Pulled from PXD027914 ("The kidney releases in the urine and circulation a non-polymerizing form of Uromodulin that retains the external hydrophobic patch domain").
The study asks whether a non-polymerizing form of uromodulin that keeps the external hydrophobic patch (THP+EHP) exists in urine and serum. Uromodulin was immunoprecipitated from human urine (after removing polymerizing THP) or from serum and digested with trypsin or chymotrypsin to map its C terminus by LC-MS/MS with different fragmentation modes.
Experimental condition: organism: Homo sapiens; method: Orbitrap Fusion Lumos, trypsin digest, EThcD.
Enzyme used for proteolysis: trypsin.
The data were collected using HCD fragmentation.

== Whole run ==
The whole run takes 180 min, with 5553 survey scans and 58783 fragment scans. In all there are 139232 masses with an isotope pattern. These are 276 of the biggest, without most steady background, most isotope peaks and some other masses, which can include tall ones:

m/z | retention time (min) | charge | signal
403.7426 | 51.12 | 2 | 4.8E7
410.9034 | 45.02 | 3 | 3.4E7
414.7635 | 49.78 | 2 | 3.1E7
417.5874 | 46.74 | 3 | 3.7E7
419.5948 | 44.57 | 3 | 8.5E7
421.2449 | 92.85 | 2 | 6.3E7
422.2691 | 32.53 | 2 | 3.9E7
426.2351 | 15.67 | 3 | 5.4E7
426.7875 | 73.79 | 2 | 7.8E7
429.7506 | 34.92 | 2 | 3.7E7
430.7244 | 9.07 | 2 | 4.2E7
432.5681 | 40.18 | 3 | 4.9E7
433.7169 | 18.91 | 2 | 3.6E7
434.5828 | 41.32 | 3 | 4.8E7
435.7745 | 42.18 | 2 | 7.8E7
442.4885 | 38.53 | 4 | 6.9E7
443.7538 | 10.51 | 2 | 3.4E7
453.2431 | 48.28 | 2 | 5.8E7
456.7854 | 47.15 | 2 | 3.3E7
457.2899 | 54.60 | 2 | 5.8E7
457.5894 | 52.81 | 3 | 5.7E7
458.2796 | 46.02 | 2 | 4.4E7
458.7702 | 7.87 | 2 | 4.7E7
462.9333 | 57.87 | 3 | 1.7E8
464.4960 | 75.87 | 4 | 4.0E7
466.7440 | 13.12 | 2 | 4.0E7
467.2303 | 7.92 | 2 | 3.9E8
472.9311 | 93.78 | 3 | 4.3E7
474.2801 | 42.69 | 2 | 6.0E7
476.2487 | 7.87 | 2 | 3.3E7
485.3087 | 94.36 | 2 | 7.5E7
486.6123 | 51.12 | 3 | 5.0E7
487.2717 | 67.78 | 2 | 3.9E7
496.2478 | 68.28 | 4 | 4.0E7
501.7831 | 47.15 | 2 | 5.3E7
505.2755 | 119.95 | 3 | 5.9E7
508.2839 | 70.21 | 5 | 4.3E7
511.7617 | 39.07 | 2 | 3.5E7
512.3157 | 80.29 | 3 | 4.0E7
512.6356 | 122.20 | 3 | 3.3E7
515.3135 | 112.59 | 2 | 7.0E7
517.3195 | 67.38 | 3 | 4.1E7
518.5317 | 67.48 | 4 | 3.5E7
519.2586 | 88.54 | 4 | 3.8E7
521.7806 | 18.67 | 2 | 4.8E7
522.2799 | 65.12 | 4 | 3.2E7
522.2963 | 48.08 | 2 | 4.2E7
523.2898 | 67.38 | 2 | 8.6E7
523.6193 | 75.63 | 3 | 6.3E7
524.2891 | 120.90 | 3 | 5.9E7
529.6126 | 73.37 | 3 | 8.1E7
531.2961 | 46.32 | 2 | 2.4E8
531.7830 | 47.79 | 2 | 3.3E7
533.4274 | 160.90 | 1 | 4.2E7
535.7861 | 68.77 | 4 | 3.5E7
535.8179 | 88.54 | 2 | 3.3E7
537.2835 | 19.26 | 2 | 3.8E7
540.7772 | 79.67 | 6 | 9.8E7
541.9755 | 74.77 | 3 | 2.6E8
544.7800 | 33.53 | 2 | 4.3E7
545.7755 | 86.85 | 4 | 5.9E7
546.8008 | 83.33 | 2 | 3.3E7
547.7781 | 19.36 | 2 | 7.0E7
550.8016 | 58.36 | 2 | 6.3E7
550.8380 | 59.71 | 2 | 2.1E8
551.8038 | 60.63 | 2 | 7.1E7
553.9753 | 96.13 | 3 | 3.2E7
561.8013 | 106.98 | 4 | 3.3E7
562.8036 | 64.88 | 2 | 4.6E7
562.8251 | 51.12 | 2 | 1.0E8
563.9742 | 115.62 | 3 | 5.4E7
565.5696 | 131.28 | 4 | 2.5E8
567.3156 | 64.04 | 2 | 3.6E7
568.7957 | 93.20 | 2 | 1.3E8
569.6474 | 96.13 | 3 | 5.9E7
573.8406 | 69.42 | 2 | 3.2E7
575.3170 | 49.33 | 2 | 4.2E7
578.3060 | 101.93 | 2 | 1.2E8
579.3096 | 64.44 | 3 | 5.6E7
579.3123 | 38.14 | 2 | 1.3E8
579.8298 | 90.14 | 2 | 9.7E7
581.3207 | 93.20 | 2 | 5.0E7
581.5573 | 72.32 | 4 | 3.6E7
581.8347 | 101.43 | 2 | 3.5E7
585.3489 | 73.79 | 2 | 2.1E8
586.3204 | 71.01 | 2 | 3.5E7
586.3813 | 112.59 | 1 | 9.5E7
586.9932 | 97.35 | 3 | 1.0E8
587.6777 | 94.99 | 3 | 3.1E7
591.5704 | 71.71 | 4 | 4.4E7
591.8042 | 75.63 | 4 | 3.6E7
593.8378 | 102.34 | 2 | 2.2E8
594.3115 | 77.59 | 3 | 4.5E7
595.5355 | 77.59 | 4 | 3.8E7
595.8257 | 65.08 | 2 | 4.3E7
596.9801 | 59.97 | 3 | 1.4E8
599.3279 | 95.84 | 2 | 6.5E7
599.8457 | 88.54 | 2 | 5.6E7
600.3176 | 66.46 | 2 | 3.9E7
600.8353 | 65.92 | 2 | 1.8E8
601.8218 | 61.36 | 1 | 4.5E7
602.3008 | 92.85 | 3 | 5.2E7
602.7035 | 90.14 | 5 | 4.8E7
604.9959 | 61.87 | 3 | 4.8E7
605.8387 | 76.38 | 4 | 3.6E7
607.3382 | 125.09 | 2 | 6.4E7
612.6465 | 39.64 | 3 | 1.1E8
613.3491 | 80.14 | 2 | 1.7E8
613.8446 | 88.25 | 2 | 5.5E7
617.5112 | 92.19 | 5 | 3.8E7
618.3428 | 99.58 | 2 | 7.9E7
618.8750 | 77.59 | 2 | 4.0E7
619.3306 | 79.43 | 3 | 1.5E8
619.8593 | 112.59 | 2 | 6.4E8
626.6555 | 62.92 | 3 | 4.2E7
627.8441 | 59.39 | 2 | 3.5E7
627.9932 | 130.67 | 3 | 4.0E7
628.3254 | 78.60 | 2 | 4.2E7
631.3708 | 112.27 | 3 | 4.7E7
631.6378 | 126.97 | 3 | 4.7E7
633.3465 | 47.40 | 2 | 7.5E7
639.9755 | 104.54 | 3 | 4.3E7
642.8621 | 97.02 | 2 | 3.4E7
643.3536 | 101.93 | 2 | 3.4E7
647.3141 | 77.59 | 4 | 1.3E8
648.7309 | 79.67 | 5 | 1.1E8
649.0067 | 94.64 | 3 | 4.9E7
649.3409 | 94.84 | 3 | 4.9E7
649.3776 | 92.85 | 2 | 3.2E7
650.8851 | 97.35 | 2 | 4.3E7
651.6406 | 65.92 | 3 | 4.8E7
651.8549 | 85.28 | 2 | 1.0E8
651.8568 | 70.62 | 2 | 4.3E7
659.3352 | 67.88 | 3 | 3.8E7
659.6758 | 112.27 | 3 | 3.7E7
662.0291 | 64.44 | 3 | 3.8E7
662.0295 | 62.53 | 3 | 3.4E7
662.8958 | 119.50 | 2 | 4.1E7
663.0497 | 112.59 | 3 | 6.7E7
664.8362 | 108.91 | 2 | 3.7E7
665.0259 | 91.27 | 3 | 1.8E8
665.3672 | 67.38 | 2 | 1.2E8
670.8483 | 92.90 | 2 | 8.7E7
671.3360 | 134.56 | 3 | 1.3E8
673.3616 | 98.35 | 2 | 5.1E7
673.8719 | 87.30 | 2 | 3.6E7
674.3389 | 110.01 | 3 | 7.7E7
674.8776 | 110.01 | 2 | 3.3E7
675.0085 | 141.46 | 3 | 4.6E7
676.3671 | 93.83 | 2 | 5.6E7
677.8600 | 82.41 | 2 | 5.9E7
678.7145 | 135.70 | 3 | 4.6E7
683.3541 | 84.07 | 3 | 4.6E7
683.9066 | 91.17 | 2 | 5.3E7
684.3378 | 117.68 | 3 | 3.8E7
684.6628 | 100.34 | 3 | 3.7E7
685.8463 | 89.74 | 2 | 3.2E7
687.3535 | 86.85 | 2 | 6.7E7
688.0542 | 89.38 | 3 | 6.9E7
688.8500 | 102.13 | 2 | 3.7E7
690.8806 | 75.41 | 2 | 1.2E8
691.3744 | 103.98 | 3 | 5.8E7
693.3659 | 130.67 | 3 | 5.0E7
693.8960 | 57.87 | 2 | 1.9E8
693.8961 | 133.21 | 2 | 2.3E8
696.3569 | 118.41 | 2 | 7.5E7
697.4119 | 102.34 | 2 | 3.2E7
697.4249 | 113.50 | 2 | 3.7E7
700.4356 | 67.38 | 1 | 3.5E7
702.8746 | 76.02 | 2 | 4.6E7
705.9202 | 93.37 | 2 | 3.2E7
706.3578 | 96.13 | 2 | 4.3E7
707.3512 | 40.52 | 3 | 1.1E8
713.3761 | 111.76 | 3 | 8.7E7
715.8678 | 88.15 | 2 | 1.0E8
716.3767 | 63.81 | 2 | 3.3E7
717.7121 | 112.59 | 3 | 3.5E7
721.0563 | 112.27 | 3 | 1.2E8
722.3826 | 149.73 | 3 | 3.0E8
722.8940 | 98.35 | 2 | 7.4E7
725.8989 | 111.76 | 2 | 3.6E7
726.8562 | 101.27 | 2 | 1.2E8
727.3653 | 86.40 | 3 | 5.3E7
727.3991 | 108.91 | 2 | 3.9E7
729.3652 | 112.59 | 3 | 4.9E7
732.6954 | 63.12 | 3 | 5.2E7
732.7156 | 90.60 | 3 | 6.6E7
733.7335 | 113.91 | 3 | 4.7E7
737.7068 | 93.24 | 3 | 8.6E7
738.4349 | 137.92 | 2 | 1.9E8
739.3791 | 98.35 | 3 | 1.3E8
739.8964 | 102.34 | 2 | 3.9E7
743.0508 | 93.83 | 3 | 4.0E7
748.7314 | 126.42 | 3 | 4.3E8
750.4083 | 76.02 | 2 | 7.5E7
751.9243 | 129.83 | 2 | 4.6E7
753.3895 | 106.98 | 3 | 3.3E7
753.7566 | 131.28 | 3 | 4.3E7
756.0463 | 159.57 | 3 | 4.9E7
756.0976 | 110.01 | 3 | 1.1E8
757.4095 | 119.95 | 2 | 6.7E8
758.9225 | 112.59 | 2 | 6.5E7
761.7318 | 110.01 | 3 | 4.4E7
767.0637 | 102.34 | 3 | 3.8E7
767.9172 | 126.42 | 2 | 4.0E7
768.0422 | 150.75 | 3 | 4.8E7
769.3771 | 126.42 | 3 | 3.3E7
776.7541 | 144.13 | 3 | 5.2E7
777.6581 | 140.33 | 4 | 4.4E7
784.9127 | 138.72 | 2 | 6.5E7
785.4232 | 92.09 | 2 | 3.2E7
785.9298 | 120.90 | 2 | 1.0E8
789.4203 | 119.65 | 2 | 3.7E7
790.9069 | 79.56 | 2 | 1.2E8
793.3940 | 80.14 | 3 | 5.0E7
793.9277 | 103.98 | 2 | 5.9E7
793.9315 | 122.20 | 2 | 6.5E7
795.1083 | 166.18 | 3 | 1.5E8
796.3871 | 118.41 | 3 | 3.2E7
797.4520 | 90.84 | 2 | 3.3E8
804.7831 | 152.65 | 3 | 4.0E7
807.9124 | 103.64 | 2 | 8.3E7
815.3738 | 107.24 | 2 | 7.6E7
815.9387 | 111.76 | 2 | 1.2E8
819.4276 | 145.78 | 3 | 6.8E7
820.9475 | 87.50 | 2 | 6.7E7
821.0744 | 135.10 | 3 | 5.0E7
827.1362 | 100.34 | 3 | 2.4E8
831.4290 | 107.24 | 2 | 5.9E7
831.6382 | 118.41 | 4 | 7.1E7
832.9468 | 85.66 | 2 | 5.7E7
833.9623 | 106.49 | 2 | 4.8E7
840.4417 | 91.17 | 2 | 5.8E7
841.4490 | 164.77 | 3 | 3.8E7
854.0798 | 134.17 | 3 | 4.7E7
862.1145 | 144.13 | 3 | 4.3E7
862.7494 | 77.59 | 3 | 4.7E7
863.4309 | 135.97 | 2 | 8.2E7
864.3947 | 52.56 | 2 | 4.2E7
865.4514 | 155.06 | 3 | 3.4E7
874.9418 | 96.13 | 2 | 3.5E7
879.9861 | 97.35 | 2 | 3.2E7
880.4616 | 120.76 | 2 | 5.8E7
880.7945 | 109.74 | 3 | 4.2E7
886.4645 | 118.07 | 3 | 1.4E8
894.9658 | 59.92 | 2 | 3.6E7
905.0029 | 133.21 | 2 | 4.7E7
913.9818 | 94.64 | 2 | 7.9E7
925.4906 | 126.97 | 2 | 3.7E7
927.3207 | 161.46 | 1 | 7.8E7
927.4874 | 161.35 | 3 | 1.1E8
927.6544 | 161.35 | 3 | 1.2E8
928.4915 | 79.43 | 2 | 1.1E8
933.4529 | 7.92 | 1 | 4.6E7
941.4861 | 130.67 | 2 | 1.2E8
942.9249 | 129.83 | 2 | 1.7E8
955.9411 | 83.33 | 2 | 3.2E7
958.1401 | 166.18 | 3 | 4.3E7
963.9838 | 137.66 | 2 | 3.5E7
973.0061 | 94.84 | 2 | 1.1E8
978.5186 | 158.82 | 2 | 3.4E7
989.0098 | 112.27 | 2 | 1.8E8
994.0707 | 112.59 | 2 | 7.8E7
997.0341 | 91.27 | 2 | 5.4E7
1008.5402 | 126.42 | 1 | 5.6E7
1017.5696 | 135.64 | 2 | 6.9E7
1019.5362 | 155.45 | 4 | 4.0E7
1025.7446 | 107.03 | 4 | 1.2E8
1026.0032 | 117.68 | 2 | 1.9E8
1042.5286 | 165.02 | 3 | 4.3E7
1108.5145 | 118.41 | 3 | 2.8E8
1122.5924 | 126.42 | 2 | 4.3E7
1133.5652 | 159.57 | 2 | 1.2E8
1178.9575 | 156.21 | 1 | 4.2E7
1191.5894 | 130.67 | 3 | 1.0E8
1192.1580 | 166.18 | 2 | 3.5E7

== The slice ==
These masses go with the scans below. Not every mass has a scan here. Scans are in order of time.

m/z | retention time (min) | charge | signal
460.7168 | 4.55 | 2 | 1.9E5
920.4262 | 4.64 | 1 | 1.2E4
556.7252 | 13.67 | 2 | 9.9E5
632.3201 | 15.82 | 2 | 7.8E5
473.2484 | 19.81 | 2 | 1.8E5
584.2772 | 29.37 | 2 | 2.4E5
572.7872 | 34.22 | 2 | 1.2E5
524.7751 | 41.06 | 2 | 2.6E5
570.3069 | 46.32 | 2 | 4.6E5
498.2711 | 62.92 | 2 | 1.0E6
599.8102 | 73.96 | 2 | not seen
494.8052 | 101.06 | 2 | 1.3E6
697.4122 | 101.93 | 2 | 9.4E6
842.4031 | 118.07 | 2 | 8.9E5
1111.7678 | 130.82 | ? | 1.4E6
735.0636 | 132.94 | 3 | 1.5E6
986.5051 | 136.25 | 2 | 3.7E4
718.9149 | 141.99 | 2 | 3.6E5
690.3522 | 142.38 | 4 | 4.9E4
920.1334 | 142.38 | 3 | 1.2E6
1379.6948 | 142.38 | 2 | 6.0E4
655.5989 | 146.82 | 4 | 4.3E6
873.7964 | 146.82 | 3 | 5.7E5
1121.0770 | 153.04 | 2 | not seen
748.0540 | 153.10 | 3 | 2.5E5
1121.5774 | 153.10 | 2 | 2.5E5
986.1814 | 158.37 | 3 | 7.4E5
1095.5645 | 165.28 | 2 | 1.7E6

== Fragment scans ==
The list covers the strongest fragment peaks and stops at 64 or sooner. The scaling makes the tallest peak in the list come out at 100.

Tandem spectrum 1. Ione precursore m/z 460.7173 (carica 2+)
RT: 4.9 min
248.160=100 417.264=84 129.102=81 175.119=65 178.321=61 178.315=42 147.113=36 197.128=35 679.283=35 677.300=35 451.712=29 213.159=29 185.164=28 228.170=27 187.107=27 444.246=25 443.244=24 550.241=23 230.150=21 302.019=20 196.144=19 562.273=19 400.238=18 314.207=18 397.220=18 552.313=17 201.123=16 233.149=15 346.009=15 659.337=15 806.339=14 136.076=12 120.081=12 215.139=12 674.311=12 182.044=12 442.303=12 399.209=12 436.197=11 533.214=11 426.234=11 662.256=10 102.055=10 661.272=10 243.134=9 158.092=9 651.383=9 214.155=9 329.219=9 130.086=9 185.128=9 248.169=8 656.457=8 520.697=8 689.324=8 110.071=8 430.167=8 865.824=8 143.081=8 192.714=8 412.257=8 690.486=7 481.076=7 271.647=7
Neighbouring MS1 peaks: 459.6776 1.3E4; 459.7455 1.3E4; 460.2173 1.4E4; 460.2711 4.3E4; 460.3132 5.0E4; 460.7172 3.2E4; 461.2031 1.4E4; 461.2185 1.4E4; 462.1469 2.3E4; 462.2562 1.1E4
Candidate peptides:
1. LEDYHSR picked at isotope +1 [0.90]
2. QLENTC(cam)R [0.05]
More than one sequence is compatible with the scan.
What each peak is (best match): y1 at 175.119 | y5 at 677.300 | y4 at 562.273 | y6 at 806.339 | Y immonium at 136.076 | a2 at 215.139 | y3 at 399.209 | E immonium at 102.055 | b2 at 243.134 | y1-NH3 at 158.092 | H immonium at 110.071

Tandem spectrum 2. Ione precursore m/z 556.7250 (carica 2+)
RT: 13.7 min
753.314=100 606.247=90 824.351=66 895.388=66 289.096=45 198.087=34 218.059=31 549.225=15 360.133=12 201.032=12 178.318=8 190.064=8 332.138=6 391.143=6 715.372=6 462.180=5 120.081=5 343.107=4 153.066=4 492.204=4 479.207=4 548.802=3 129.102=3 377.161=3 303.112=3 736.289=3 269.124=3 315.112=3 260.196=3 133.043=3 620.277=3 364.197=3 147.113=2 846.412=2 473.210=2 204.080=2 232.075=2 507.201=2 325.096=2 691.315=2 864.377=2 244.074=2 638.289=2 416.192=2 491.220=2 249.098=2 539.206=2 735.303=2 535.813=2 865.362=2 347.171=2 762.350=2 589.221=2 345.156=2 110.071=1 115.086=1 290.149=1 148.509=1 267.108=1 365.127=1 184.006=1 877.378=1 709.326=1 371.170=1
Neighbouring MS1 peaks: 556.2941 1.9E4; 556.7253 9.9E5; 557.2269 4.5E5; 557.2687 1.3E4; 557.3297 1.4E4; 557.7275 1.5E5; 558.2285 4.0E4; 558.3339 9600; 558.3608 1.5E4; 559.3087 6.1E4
Candidate peptides:
1. GC(cam)AAFGGSRDD [0.99]
What each peak is: y7 at 753.314 | y6 at 606.247 | y8 at 824.351 | y9 at 895.388 | b3 at 289.096 | b2 at 218.059 | y5 at 549.225 | b4 at 360.133 | a2 at 190.064 | a4 at 332.138 | F immonium at 120.081 | y4 at 492.204 | a5 at 479.207 | y7^2 at 377.161 | C(cam)AA internal at 303.112 | y7-NH3 at 736.289 | C(cam) immonium at 133.043 | C(cam)A-CO internal at 204.080 | C(cam)A internal at 232.075 | b5 at 507.201 | b9 at 864.377 | y7-H2O at 735.303 | AAFG internal at 347.171 | y6-NH3 at 589.221 | AAF internal at 290.149 | y9-H2O at 877.378

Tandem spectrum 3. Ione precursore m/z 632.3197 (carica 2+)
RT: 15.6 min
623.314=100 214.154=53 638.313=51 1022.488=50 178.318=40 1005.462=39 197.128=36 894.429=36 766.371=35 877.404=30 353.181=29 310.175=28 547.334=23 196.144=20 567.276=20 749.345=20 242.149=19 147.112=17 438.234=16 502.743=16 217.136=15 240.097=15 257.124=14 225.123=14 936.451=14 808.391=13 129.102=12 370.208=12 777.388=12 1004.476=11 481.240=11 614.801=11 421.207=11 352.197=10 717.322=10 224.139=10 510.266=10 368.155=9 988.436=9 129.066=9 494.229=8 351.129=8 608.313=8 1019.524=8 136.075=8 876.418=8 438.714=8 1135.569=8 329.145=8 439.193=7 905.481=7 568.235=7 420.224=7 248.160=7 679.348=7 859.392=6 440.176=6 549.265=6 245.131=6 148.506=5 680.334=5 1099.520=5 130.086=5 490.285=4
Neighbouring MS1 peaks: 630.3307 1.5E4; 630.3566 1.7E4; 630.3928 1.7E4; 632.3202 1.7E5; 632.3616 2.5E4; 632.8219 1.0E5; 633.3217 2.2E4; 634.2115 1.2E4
Candidate peptides:
1. QIQQQAEQYK [0.99]
What each peak is: parent-H2O^2 at 623.314 | a2 at 214.154 | y5 at 638.313 | y8 at 1022.488 | y8-NH3 at 1005.462 | y7 at 894.429 | y6 at 766.371 | y7-NH3 at 877.404 | b3-NH3 at 353.181 | y2 at 310.175 | y4 at 567.276 | y6-NH3 at 749.345 | b2 at 242.149 | y1 at 147.112 | y3 at 438.234 | y8-H2O^2 at 502.743 | QQ internal at 257.124 | b2-NH3 at 225.123 | b8-H2O at 936.451 | b7-H2O at 808.391 | y1-H2O at 129.102 | b3 at 370.208 | y8-H2O at 1004.476 | b4-NH3 at 481.240 | y3-NH3 at 421.207 | b3-H2O at 352.197 | b2-H2O at 224.139 | b5-H2O at 608.313 | Y immonium at 136.075 | y7-H2O at 876.418 | y7-H2O^2 at 438.714 | y9 at 1135.569 | QAE internal at 329.145 | y3-H2O at 420.224 | b6-H2O at 679.348 | y4-H2O at 549.265 | b6-NH3 at 680.334 | b9-H2O at 1099.520 | y1-NH3 at 130.086

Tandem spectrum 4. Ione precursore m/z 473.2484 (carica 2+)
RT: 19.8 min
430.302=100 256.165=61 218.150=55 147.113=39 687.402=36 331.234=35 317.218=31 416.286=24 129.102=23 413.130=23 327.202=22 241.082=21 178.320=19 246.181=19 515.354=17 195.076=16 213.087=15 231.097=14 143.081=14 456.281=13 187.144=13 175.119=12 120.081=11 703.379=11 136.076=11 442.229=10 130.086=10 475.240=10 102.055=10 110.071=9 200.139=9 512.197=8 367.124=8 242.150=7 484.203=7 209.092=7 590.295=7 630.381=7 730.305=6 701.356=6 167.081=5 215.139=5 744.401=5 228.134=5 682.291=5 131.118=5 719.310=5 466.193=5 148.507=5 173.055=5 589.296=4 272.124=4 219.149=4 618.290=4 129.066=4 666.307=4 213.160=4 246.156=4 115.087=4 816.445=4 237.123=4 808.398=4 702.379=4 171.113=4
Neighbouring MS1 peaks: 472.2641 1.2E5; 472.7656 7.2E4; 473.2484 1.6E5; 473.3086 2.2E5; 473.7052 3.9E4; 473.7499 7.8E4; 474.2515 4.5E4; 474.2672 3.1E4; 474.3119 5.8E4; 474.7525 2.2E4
Candidate peptides:
1. EEGDVVAVK [0.99]
What each peak is: y1 at 147.113 | y7 at 687.402 | y3 at 317.218 | y4 at 416.286 | y1-H2O at 129.102 | b4-H2O at 413.130 | b2-H2O at 241.082 | y2 at 246.181 | y5 at 515.354 | a2 at 231.097 | y1-NH3 at 130.086 | a1 at 102.055 | b5-H2O at 512.197 | y6 at 630.381 | GDV internal at 272.124 | y8 at 816.445

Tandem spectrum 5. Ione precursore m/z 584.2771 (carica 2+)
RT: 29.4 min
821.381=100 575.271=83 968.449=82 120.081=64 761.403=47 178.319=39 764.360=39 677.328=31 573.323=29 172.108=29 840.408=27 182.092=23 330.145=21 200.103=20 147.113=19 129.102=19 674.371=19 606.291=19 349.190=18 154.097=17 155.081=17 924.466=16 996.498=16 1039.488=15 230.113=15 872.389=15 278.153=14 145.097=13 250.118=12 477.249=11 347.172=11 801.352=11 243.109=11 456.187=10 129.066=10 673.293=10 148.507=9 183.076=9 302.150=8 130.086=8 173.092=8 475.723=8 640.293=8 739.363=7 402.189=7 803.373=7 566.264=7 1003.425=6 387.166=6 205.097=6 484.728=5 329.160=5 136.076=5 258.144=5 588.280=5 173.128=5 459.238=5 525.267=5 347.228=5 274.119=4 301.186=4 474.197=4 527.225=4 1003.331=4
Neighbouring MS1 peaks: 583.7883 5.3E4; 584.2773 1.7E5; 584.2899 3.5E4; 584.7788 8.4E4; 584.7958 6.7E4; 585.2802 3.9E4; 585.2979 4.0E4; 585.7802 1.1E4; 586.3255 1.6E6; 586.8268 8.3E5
Candidate peptides:
1. QAFGSAEQAMK [0.99]
What each peak is: y8 at 821.381 | parent-H2O^2 at 575.271 | y9 at 968.449 | F immonium at 120.081 | y7 at 764.360 | y6 at 677.328 | a2 at 172.108 | b2-H2O at 182.092 | b3-NH3 at 330.145 | b2 at 200.103 | y1 at 147.113 | y1-H2O at 129.102 | y5 at 606.291 | y3 at 349.190 | y10 at 1039.488 | b9-H2O at 872.389 | y2 at 278.153 | y4 at 477.249 | b3 at 347.172 | b8-H2O at 801.352 | b7-H2O at 673.293 | b2-NH3 at 183.076 | y1-NH3 at 130.086 | y9-H2O^2 at 475.723 | y8-H2O^2 at 402.189 | y8-H2O at 803.373 | b10-H2O at 1003.425 | b4-NH3 at 387.166 | FG internal at 205.097 | y9^2 at 484.728 | b3-H2O at 329.160 | y5-H2O at 588.280 | y4-H2O at 459.238 | b5-NH3 at 474.197

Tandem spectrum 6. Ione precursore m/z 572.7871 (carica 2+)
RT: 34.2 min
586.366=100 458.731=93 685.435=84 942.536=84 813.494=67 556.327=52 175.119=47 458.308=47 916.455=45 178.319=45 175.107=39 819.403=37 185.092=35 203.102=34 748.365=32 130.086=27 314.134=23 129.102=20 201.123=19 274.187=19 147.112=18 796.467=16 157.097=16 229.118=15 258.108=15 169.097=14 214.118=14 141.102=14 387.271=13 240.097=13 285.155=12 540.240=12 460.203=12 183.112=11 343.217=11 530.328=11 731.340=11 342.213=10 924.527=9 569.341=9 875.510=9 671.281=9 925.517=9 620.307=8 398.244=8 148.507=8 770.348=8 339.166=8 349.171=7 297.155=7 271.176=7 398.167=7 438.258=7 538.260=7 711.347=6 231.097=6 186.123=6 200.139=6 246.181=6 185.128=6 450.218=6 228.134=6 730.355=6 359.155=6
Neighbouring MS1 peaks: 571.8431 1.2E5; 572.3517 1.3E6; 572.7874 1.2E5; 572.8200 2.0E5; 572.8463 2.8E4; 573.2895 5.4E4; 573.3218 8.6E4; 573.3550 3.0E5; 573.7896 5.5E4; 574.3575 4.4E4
Candidate peptides:
1. LDPAQQDMVK [0.99]
What each peak is: y8^2 at 458.731 | y8 at 916.455 | y7 at 819.403 | y6 at 748.365 | y1-NH3 at 130.086 | y1-H2O at 129.102 | a2 at 201.123 | y1 at 147.112 | b2 at 229.118 | PAQQD internal at 540.240 | y6-NH3 at 731.340 | PAQQDM internal at 671.281 | y5 at 620.307 | PAQ internal at 297.155 | y2 at 246.181 | y8-NH3^2 at 450.218 | y6-H2O at 730.355
Likely co-fragmented peptide: TTEQVQAIVR [z=2] - y1 at 175.119 | b2 at 203.102 | y2 at 274.187 | y3 at 387.271 | y4 at 458.308 | b4 at 460.203 | y5 at 586.366 | y6 at 685.435 | y7 at 813.494 | y8 at 942.536

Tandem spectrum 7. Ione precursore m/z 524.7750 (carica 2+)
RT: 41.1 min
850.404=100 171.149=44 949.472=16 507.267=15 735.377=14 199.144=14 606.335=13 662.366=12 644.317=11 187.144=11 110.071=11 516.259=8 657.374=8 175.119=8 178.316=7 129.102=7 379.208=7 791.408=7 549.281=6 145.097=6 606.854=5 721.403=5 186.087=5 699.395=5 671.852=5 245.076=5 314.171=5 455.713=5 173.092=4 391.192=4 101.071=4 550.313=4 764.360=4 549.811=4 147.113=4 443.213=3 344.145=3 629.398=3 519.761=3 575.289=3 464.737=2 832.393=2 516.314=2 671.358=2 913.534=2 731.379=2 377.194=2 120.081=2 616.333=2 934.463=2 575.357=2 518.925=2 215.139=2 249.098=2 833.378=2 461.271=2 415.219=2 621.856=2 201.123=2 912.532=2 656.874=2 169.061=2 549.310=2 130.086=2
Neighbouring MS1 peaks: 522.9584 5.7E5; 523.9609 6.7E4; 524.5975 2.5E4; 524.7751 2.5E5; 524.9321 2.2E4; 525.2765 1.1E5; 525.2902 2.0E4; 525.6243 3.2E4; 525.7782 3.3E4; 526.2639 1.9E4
Candidate peptides:
1. VVDEVQGFR [0.99]
What each peak is: y7 at 850.404 | a2 at 171.149 | y8 at 949.472 | y4 at 507.267 | y6 at 735.377 | b2 at 199.144 | y5 at 606.335 | parent-NH3^2 at 516.259 | y1 at 175.119 | y3 at 379.208 | QG internal at 186.087 | DE internal at 245.076 | b3 at 314.171 | Q immonium at 101.071 | b4 at 443.213 | VDE internal at 344.145 | y7-H2O at 832.393 | F immonium at 120.081 | y7-NH3 at 833.378 | a4 at 415.219

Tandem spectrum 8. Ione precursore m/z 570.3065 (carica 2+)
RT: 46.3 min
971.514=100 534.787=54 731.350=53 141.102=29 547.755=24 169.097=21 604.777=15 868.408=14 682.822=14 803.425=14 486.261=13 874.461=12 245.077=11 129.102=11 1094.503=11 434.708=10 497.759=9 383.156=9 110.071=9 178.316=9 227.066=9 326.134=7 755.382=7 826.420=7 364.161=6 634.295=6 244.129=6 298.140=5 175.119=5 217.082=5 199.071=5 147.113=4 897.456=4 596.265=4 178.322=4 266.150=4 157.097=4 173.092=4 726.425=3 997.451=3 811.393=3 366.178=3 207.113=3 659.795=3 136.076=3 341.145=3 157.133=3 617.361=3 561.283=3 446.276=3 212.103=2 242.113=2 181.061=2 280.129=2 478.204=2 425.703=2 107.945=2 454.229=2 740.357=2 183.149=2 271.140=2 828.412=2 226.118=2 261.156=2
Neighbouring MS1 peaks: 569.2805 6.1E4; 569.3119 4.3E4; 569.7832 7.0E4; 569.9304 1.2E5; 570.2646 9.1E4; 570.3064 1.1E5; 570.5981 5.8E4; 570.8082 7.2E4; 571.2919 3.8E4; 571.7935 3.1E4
Candidate peptides:
1. APPAGEELSLR [0.75]
2. APPAGEELSIR [0.25]
The I/L forms fit the peaks equally well.
What each peak is (best match): y9 at 971.514 | y10^2 at 534.787 | a2 at 141.102 | b2 at 169.097 | y7 at 803.425 | y9^2 at 486.261 | y8 at 874.461 | y1 at 175.119 | b3 at 266.150 | y5 at 617.361 | PAG internal at 226.118

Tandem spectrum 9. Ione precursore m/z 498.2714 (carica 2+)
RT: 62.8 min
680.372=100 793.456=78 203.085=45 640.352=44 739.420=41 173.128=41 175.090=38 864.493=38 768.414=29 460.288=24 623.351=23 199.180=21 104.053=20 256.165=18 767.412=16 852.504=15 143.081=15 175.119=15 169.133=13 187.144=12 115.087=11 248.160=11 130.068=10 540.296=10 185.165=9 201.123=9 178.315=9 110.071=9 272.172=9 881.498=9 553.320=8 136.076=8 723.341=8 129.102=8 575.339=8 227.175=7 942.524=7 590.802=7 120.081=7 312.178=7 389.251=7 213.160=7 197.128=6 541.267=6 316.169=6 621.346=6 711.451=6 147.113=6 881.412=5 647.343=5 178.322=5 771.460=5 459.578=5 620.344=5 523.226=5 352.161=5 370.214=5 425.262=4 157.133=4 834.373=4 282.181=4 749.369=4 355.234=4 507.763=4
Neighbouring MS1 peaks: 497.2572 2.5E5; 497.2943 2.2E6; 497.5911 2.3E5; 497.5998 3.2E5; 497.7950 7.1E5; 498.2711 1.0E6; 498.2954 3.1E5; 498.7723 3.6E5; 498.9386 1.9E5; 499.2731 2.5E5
Candidate peptides:
1. MALGYALTR [0.99]
What each peak is: y6 at 680.372 | y7 at 793.456 | b2 at 203.085 | a2 at 175.090 | y8 at 864.493 | y4 at 460.288 | y5 at 623.351 | M immonium at 104.053 | y1 at 175.119 | Y immonium at 136.076 | y5^2 at 312.178 | y3 at 389.251 | b3 at 316.169

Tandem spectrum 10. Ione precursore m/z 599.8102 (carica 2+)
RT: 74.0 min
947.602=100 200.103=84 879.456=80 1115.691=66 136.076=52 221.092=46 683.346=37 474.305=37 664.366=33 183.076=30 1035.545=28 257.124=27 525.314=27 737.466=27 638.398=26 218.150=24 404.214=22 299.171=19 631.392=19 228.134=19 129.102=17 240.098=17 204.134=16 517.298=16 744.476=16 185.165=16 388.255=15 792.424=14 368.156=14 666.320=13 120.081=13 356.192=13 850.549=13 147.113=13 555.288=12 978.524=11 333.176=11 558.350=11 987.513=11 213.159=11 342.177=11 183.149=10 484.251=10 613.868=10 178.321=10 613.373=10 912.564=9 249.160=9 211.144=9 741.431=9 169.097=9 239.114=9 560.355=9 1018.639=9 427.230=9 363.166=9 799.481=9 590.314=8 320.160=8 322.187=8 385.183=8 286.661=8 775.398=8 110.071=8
Candidate peptides:
1. YGVSQFIADAK [0.99]
What each peak is: y8 at 879.456 | Y immonium at 136.076 | b2 at 221.092 | y6 at 664.366 | y10 at 1035.545 | y2 at 218.150 | y4 at 404.214 | y1-H2O at 129.102 | y5 at 517.298 | y7 at 792.424 | F immonium at 120.081 | y1 at 147.113 | y9 at 978.524 | y3 at 333.176 | SQF internal at 363.166 | b3 at 320.160 | y7-NH3 at 775.398

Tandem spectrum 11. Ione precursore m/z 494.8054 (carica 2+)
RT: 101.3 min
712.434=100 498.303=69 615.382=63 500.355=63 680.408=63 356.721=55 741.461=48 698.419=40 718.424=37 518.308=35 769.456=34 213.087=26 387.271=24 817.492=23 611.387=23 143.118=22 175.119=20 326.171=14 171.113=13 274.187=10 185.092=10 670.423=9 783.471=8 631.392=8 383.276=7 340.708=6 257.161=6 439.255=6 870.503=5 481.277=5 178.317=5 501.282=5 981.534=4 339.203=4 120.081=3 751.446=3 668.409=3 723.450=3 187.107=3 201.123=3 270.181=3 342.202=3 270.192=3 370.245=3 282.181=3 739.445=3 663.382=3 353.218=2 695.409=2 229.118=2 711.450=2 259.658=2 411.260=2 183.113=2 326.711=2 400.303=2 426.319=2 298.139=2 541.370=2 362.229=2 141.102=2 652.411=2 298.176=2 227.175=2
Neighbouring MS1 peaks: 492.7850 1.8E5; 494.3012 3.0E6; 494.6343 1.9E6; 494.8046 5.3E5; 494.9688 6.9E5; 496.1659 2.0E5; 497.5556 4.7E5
Candidate peptides: no reliable match
A peptide near this m/z would explain some peaks: RLLDLSAPDIIVR [z=3] - y1 at 175.119 | b2 at 270.192 | y2 at 274.187 | b3 at 383.276 | y3 at 387.271 | b4 at 498.303 | y4 at 500.355 | b5 at 611.387 | y5 at 615.382 | b6 at 698.419 | y6 at 712.434 | b7 at 769.456 | y7 at 783.471 | y8 at 870.503 | b9 at 981.534

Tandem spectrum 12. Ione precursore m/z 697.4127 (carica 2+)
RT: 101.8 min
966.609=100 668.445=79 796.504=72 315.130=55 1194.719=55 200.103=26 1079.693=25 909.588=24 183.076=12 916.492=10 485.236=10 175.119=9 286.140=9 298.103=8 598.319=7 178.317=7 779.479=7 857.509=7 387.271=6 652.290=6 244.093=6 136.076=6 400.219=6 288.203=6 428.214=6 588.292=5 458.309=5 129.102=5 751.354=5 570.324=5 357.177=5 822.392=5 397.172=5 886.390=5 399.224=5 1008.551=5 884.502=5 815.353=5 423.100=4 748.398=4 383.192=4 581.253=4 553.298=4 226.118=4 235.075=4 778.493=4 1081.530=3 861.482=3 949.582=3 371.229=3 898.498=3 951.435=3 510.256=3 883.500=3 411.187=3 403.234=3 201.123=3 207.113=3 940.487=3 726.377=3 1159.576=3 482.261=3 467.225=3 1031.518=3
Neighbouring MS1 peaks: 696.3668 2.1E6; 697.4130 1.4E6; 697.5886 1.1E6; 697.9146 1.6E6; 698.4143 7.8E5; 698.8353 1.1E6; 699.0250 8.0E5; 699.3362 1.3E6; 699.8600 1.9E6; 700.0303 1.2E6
Candidate peptides:
1. AQDLGIQPLAVIR [0.99]
What each peak is: y9 at 966.609 | y6 at 668.445 | y7 at 796.504 | b3 at 315.130 | y11 at 1194.719 | b2 at 200.103 | y10 at 1079.693 | y8 at 909.588 | b2-NH3 at 183.076 | b5 at 485.236 | y1 at 175.119 | DLG internal at 286.140 | b3-NH3 at 298.103 | b6 at 598.319 | y7-NH3 at 779.479 | y3 at 387.271 | QD internal at 244.093 | a4 at 400.219 | y2 at 288.203 | b4 at 428.214 | y4 at 458.309 | a6 at 570.324 | QDL internal at 357.177 | DLGI internal at 399.224 | QP internal at 226.118 | y9-NH3 at 949.582 | b4-NH3 at 411.187 | b7 at 726.377 | b5-H2O at 467.225
Likely co-fragmented peptide: AKKPDDWVITGTPQSFEAYAC(cam)M(ox)VR [z=4] - y4 at 581.253 | y5 at 652.290 | y6 at 815.353 | y7 at 886.390 | b8 at 940.487

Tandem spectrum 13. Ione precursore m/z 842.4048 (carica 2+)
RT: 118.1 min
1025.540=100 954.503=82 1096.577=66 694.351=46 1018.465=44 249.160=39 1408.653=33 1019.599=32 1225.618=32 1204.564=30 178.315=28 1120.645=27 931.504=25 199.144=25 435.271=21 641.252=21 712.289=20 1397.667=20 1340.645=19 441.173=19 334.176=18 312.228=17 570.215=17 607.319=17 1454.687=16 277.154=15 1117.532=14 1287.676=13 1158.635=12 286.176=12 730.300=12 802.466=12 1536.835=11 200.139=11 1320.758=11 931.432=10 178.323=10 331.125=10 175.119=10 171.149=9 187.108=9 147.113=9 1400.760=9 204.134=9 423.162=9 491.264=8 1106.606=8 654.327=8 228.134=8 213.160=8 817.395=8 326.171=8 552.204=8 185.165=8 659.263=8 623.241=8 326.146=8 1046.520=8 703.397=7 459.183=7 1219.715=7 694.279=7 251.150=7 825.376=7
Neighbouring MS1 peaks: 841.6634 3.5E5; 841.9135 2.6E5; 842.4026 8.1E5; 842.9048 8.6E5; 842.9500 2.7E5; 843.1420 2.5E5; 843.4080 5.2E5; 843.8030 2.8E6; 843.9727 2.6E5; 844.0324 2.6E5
Candidate peptides:
1. AGTGGDEAAIFSGDLFR [0.99]
What each peak is: y9 at 1025.540 | y8 at 954.503 | y10 at 1096.577 | y6 at 694.351 | y11 at 1225.618 | y3 at 435.271 | b8-H2O at 641.252 | b9-H2O at 712.289 | y13 at 1397.667 | y12 at 1340.645 | b6-H2O at 441.173 | b7-H2O at 570.215 | y5 at 607.319 | y14 at 1454.687 | b9 at 730.300 | TGGD internal at 331.125 | y1 at 175.119 | b8 at 659.263 | b5-H2O at 326.146 | b6 at 459.183 | b10-H2O at 825.376

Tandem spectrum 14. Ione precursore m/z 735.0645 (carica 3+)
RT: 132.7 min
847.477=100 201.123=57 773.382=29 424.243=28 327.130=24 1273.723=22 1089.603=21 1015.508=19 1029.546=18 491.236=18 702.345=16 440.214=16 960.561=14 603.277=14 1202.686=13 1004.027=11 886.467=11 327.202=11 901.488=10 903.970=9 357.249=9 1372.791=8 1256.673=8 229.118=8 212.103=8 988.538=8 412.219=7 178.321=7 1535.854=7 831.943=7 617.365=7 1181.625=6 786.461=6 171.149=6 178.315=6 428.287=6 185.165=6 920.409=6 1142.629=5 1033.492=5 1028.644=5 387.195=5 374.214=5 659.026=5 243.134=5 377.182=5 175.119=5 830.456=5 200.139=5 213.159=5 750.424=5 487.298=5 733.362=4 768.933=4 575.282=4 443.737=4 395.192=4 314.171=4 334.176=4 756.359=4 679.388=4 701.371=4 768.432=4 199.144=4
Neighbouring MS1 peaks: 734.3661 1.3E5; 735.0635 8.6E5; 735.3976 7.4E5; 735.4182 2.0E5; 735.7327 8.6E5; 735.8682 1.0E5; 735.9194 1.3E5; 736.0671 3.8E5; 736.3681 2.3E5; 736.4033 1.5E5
Candidate peptides:
1. DLPNDIYVAIEIPANHAPIK [0.99]
What each peak is: y8 at 847.477 | a2 at 201.123 | y8^2 at 424.243 | PND internal at 327.130 | y12 at 1273.723 | y10 at 1089.603 | PANHA internal at 491.236 | PNDIYV internal at 702.345 | b4 at 440.214 | y9 at 960.561 | PNDIY internal at 603.277 | y11 at 1202.686 | y3 at 357.249 | y13 at 1372.791 | b2 at 229.118 | PN internal at 212.103 | a4 at 412.219 | y14 at 1535.854 | y4 at 428.287 | y18^3 at 659.026 | IE internal at 243.134 | y8-NH3 at 830.456 | y7 at 750.424 | y14^2+i at 768.933 | AIE internal at 314.171 | YVA internal at 334.176 | y6 at 679.388 | y14^2 at 768.432

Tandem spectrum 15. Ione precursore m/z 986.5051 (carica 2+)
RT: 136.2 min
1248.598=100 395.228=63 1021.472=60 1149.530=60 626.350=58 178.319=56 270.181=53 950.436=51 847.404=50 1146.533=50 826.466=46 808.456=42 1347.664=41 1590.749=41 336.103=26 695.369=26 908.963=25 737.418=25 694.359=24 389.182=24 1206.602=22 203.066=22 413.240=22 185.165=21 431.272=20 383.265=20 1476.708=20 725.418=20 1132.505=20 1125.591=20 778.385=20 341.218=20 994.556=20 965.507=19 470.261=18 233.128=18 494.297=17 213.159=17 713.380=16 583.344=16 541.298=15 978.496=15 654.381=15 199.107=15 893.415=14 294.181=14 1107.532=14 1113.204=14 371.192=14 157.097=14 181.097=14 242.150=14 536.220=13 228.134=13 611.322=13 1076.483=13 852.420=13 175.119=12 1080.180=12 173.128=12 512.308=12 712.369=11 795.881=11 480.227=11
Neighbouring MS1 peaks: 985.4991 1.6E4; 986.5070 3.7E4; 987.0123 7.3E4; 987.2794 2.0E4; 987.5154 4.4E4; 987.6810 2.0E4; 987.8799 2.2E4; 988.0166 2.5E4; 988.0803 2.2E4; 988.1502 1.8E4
Candidate peptides:
1. IVLQEAATPAMPTITVSDD [0.95]
What each peak is: y8 at 847.404 | y11 at 1146.533 | b8 at 826.466 | b8-H2O at 808.456 | y3 at 336.103 | PTIT internal at 413.240 | a2 at 185.165 | b7 at 725.418 | b11 at 1125.591 | VLQ internal at 341.218 | b10 at 994.556 | VLQE internal at 470.261 | b2 at 213.159 | b5 at 583.344 | b6 at 654.381 | LQE internal at 371.192 | y5 at 536.220 | PAMPTI internal at 611.322 | PTITV internal at 512.308

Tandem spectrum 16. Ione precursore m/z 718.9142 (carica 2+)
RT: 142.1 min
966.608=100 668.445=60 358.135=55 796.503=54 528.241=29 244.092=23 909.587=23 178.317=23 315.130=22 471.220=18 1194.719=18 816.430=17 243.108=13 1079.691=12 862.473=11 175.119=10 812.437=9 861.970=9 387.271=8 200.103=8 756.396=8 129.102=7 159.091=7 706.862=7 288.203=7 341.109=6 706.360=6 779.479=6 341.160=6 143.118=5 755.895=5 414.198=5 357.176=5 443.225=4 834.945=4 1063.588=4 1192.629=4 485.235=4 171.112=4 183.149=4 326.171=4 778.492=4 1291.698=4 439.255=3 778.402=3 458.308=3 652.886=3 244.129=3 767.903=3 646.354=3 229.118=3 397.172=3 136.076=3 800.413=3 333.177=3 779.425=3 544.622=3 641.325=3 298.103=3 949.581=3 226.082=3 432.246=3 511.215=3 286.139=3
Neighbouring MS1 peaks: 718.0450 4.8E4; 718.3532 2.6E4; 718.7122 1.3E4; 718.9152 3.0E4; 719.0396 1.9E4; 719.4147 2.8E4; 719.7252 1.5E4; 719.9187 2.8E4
Relative to scan 12, this peptide measures about 43.00 Da heavier. Recurring here: scan 12's y3, y4, y6, y7, y8, y9, y10 and y11. Shifted by that mass: scan 12's b2 to 243.108, b3 to 358.135, b4 to 471.220, b5 to 528.241, b6 to 641.325.
Candidate peptides:
1. (carb)-AQDLGIQPLAVIR [0.85]
What each peak is: y9 at 966.608 | y6 at 668.445 | b3 at 358.135 | y7 at 796.503 | b5 at 528.241 | QD internal at 244.092 | y8 at 909.587 | b4 at 471.220 | y11 at 1194.719 | b2 at 243.108 | y10 at 1079.691 | y1 at 175.119 | y3 at 387.271 | y2 at 288.203 | b3-NH3 at 341.109 | y7-NH3 at 779.479 | LG-CO internal at 143.118 | QDLG internal at 414.198 | QDL internal at 357.176 | a4 at 443.225 | LG internal at 171.112 | y4 at 458.308 | y12-H2O^2 at 652.886 | DL internal at 229.118 | b6 at 641.325 | y9-NH3 at 949.581 | b2-NH3 at 226.082 | b5-NH3 at 511.215 | DLG internal at 286.139

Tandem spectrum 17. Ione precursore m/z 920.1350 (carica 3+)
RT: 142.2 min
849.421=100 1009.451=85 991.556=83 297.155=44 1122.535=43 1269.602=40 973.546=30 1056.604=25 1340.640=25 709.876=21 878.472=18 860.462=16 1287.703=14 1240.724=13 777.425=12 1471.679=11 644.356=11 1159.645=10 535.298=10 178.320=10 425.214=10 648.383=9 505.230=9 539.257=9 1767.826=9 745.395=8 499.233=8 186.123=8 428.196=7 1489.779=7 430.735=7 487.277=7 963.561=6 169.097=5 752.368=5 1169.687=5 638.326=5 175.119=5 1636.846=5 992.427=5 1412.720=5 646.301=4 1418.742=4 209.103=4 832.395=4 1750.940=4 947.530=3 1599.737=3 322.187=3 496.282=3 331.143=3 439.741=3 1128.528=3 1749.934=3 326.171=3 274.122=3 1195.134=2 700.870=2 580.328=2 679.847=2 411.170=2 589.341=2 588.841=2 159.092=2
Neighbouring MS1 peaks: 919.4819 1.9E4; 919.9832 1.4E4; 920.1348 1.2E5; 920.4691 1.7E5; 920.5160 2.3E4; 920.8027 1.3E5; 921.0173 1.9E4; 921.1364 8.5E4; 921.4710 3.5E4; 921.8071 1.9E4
Candidate peptides:
1. HAIGGVLETLPAQMAFLC(cam)PNVNSYR [0.99]
What each peak is: y7 at 849.421 | y8 at 1009.451 | b10 at 991.556 | PAQ internal at 297.155 | y9 at 1122.535 | y10 at 1269.602 | b10-H2O at 973.546 | y11 at 1340.640 | b14^2 at 709.876 | b9 at 878.472 | b9-H2O at 860.462 | b13 at 1287.703 | b8 at 777.425 | y12 at 1471.679 | b13^2 at 644.356 | b12 at 1159.645 | b6 at 535.298 | y3 at 425.214 | b7 at 648.383 | y8^2 at 505.230 | y4 at 539.257 | y15 at 1767.826 | b15^2 at 745.395 | PAQMA internal at 499.233 | PAQM internal at 428.196 | b15 at 1489.779 | b9-H2O^2 at 430.735 | b10-H2O^2 at 487.277 | a10 at 963.561 | PA internal at 169.097 | y6 at 752.368 | y5 at 638.326 | y1 at 175.119 | b16 at 1636.846 | y8-NH3 at 992.427 | PAQMAF internal at 646.301 | b14 at 1418.742 | b2 at 209.103 | y7-NH3 at 832.395 | b17+i at 1750.940 | y13 at 1599.737 | b3 at 322.187 | b10^2 at 496.282 | AQM internal at 331.143 | b9^2 at 439.741 | b17 at 1749.934 | LC(cam) internal at 274.122 | b14-H2O^2 at 700.870 | b12^2 at 580.328

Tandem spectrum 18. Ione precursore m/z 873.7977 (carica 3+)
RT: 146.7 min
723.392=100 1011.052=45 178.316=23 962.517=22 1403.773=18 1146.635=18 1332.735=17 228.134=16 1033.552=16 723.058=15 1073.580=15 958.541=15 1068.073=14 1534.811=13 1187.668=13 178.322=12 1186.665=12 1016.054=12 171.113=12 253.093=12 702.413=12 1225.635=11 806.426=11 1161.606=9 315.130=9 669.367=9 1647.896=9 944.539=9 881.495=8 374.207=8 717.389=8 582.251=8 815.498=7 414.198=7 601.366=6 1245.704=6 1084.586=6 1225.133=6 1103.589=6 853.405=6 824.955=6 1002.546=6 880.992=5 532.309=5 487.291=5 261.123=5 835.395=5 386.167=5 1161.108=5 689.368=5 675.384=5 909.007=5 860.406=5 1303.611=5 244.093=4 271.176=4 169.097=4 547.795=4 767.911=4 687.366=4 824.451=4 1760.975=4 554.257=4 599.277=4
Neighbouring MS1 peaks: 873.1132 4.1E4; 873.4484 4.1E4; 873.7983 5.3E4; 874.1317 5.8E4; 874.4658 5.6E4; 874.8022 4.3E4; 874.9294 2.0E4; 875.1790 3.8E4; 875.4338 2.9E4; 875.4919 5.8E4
Candidate peptides:
1. VAGADANPYLLMASVLAGVHHGLTNK [0.99]
What each peak is: y19^2 at 1011.052 | y9 at 962.517 | y14 at 1403.773 | y11 at 1146.635 | y13 at 1332.735 | b3 at 228.134 | y10 at 1033.552 | y20^2 at 1068.073 | y15 at 1534.811 | b2 at 171.113 | y24^2+i at 1225.635 | y7 at 806.426 | y22^2+i at 1161.606 | AGAD internal at 315.130 | y6 at 669.367 | y16 at 1647.896 | y17^2+i at 881.495 | PYL internal at 374.207 | b7-NH3 at 582.251 | b5 at 414.198 | y12 at 1245.704 | y24^2 at 1225.133 | y21^2 at 1103.589 | y16^2+i at 824.955 | y19-NH3^2 at 1002.546 | y17^2 at 880.992 | y5 at 532.309 | PYLL internal at 487.291 | PY internal at 261.123 | y22^2 at 1161.108 | PYLLMA internal at 689.368 | GAD internal at 244.093 | y15^2 at 767.911 | y16^2 at 824.451 | y17 at 1760.975 | b7 at 599.277

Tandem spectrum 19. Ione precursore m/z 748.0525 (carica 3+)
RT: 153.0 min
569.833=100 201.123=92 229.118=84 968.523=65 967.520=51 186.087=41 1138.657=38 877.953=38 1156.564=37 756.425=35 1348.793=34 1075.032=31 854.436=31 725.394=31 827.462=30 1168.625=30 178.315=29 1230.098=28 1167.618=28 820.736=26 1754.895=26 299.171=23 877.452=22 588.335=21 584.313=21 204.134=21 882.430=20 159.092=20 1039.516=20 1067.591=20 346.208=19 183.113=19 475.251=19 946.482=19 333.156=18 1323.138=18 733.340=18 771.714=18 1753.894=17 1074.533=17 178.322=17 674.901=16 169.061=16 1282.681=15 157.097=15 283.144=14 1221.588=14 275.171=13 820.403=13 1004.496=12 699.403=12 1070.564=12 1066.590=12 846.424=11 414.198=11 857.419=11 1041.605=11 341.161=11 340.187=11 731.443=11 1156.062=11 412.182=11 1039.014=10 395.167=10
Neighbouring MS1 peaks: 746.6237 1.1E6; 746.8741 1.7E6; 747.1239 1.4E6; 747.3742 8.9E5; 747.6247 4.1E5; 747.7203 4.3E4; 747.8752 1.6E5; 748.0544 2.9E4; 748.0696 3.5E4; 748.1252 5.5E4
Candidate peptides:
1. DLPLETYEIPGWAGPVQVEK picked at isotope +1 [0.90]
What each peak is: a2 at 201.123 | b2 at 229.118 | y7 at 756.425 | y8 at 827.462 | y11+i at 1168.625 | y11 at 1167.618 | y11^2 at 584.313 | W immonium at 159.092 | PLETYE internal at 733.340 | b9 at 1074.533 | y6 at 699.403 | y10 at 1070.564 | PGW internal at 341.161 | PLE internal at 340.187

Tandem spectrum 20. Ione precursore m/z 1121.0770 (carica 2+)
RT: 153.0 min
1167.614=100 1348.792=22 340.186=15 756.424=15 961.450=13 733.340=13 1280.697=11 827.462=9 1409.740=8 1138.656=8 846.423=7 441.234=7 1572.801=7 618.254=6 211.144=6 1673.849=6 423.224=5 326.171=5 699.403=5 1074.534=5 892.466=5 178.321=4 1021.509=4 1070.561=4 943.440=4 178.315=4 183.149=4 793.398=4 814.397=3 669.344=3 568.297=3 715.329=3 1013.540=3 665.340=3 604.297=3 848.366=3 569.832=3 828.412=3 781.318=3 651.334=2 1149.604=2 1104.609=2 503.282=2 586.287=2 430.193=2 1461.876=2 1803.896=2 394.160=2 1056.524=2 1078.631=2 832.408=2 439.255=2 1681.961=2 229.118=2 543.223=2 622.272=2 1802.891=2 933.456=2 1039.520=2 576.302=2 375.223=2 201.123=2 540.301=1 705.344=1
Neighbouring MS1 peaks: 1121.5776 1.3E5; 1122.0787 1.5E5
Candidate peptides:
1. DLPLETYEIPGWAGPVQVEK [0.99]
What each peak is: y11 at 1167.614 | PLE internal at 340.186 | y7 at 756.424 | b8 at 961.450 | PLETYE internal at 733.340 | y12 at 1280.697 | y8 at 827.462 | y13 at 1409.740 | PLET internal at 441.234 | y14 at 1572.801 | LP internal at 211.144 | y15 at 1673.849 | b3 at 326.171 | y6 at 699.403 | b9 at 1074.534 | y10 at 1070.561 | b8-H2O at 943.440 | LP-CO internal at 183.149 | b7-H2O at 814.397 | b6 at 669.344 | b5 at 568.297 | y9 at 1013.540 | PLETY internal at 604.297 | b6-H2O at 651.334 | y11-H2O at 1149.604 | y4 at 503.282 | y16+i at 1803.896 | ETY internal at 394.160 | b9-H2O at 1056.524 | b7 at 832.408 | b4 at 439.255 | b2 at 229.118 | y16 at 1802.891 | a8 at 933.456 | y3 at 375.223 | a2 at 201.123 | a5 at 540.301

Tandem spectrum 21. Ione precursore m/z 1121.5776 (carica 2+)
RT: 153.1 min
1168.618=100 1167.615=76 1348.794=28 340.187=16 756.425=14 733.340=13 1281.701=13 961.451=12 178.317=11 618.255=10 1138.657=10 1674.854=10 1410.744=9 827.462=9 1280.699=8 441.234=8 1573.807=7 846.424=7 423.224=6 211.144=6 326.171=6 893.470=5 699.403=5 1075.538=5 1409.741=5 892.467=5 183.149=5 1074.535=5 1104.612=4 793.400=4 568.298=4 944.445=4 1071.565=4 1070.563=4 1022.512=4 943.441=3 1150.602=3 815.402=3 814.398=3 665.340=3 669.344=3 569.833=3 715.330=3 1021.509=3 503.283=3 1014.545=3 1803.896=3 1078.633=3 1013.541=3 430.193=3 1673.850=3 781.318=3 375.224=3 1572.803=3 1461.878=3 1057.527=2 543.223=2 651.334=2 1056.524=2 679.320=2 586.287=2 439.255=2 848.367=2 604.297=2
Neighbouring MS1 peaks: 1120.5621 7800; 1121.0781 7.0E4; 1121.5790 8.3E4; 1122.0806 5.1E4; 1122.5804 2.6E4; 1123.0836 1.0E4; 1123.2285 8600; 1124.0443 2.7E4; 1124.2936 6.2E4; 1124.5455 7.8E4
Candidate peptides:
1. DLPLETYEIPGWAGPVQVEK picked at isotope +1 [0.99]
What each peak is: y11+i at 1168.618 | y11 at 1167.615 | PLE internal at 340.187 | y7 at 756.425 | PLETYE internal at 733.340 | y12+i at 1281.701 | b8 at 961.451 | y15+i at 1674.854 | y13+i at 1410.744 | y8 at 827.462 | y12 at 1280.699 | PLET internal at 441.234 | y14+i at 1573.807 | b3 at 326.171 | y6 at 699.403 | b9+i at 1075.538 | y13 at 1409.741 | b9 at 1074.535 | b5 at 568.298 | b8-H2O+i at 944.445 | y10+i at 1071.565 | y10 at 1070.563 | b8-H2O at 943.441 | b7-H2O+i at 815.402 | b7-H2O at 814.398 | b6 at 669.344 | y4 at 503.283 | y9+i at 1014.545 | y9 at 1013.541 | y15 at 1673.850 | y3 at 375.224 | y14 at 1572.803 | b9-H2O+i at 1057.527 | b6-H2O at 651.334 | b9-H2O at 1056.524 | b4 at 439.255 | PLETY internal at 604.297

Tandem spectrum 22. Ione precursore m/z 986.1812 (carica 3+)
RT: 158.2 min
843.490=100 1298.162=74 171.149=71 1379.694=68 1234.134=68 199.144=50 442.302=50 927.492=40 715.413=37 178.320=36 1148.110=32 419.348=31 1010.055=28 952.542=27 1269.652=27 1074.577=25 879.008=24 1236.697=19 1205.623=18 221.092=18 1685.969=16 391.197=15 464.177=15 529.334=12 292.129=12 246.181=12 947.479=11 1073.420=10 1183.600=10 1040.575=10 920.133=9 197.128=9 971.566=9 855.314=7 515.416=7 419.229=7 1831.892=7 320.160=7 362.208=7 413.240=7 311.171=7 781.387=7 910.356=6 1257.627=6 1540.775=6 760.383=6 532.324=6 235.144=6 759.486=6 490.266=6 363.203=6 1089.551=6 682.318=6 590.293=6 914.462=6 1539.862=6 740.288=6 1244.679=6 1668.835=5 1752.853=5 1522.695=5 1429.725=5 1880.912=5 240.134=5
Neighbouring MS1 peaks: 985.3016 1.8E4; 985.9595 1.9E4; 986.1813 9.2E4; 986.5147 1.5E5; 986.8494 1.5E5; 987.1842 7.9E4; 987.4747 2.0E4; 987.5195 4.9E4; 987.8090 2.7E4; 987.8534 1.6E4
Candidate peptides:
1. VVYGAGDFEDFAPPRVPVLPDWSPVVK [0.99]
What each peak is: y15^2 at 843.490 | y24^2 at 1298.162 | a2 at 171.149 | y25^2 at 1379.694 | y22^2 at 1234.134 | b2 at 199.144 | y4 at 442.302 | y8 at 927.492 | y6 at 715.413 | y20^2 at 1148.110 | y18^2 at 1010.055 | y17^2 at 952.542 | y23^2 at 1269.652 | y19^2 at 1074.577 | y16^2 at 879.008 | y11 at 1236.697 | y21^2 at 1205.623 | YG internal at 221.092 | y15 at 1685.969 | VYGA internal at 391.197 | y5 at 529.334 | YGA internal at 292.129 | y2 at 246.181 | y9 at 1040.575 | y25^3 at 920.133 | VP internal at 197.128 | b4 at 419.229 | VYG internal at 320.160 | b3 at 362.208 | b5 at 490.266 | PDWSPV internal at 682.318

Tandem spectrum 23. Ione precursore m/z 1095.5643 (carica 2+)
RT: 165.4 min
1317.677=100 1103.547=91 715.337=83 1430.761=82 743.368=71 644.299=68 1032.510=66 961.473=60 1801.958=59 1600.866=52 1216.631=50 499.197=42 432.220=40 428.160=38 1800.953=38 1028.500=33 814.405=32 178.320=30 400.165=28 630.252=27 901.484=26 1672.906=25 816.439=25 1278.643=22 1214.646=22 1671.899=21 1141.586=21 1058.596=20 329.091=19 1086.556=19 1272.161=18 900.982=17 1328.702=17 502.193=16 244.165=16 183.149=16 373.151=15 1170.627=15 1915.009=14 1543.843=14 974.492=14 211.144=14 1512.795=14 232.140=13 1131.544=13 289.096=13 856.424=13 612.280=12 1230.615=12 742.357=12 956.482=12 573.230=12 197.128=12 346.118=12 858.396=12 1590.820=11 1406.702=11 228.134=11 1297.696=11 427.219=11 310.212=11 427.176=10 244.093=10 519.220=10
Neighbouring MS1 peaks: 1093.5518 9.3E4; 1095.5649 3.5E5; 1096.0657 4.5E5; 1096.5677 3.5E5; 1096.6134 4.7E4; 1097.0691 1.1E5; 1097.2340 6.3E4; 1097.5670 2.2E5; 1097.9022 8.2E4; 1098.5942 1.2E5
Candidate peptides:
1. QFNEAGLLTLAAFVAPDAEGR [0.99]
What each peak is: y13 at 1317.677 | y11 at 1103.547 | y7 at 715.337 | y14 at 1430.761 | y6 at 644.299 | y10 at 1032.510 | y9 at 961.473 | y18+i at 1801.958 | y16 at 1600.866 | y12 at 1216.631 | y4 at 432.220 | y18 at 1800.953 | y8 at 814.405 | b6-NH3 at 630.252 | y18^2+i at 901.484 | y17+i at 1672.906 | y17 at 1671.899 | b11-NH3 at 1141.586 | parent-H2O^2 at 1086.556 | y18^2 at 900.982 | b4-NH3 at 502.193 | b3-NH3 at 373.151 | y15 at 1543.843 | b9 at 974.492 | y2 at 232.140 | b8-NH3 at 856.424 | b7-H2O at 742.357 | b9-H2O at 956.482 | b5-NH3 at 573.230 | NE internal at 244.093 | b4 at 519.220

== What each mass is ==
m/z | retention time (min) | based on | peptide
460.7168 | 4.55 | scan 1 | LEDYHSR picked at isotope +1
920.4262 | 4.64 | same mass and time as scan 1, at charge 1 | LEDYHSR picked at isotope +1
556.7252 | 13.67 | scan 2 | GC(cam)AAFGGSRDD
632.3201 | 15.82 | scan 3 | QIQQQAEQYK
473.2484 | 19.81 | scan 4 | EEGDVVAVK
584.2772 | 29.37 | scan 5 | QAFGSAEQAMK
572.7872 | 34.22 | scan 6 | LDPAQQDMVK
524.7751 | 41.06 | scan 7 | VVDEVQGFR
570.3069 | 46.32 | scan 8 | APPAGEELSLR (I or L uncertain)
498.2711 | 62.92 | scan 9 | MALGYALTR
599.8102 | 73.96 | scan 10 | YGVSQFIADAK
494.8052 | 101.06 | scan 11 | unknown
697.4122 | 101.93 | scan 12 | AQDLGIQPLAVIR
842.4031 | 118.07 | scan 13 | AGTGGDEAAIFSGDLFR
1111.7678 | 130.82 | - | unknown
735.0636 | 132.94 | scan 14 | DLPNDIYVAIEIPANHAPIK
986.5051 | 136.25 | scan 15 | IVLQEAATPAMPTITVSDD
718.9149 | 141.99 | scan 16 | (carb)-AQDLGIQPLAVIR
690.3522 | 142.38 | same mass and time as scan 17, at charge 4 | HAIGGVLETLPAQMAFLC(cam)PNVNSYR
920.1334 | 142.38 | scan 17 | HAIGGVLETLPAQMAFLC(cam)PNVNSYR
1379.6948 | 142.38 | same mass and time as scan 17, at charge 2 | HAIGGVLETLPAQMAFLC(cam)PNVNSYR
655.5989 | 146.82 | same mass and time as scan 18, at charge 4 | VAGADANPYLLMASVLAGVHHGLTNK
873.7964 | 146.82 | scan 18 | VAGADANPYLLMASVLAGVHHGLTNK
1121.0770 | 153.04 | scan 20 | DLPLETYEIPGWAGPVQVEK
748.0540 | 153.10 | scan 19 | DLPLETYEIPGWAGPVQVEK picked at isotope +1
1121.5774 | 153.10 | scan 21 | DLPLETYEIPGWAGPVQVEK picked at isotope +1
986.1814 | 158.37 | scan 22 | VVYGAGDFEDFAPPRVPVLPDWSPVVK
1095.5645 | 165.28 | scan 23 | QFNEAGLLTLAAFVAPDAEGR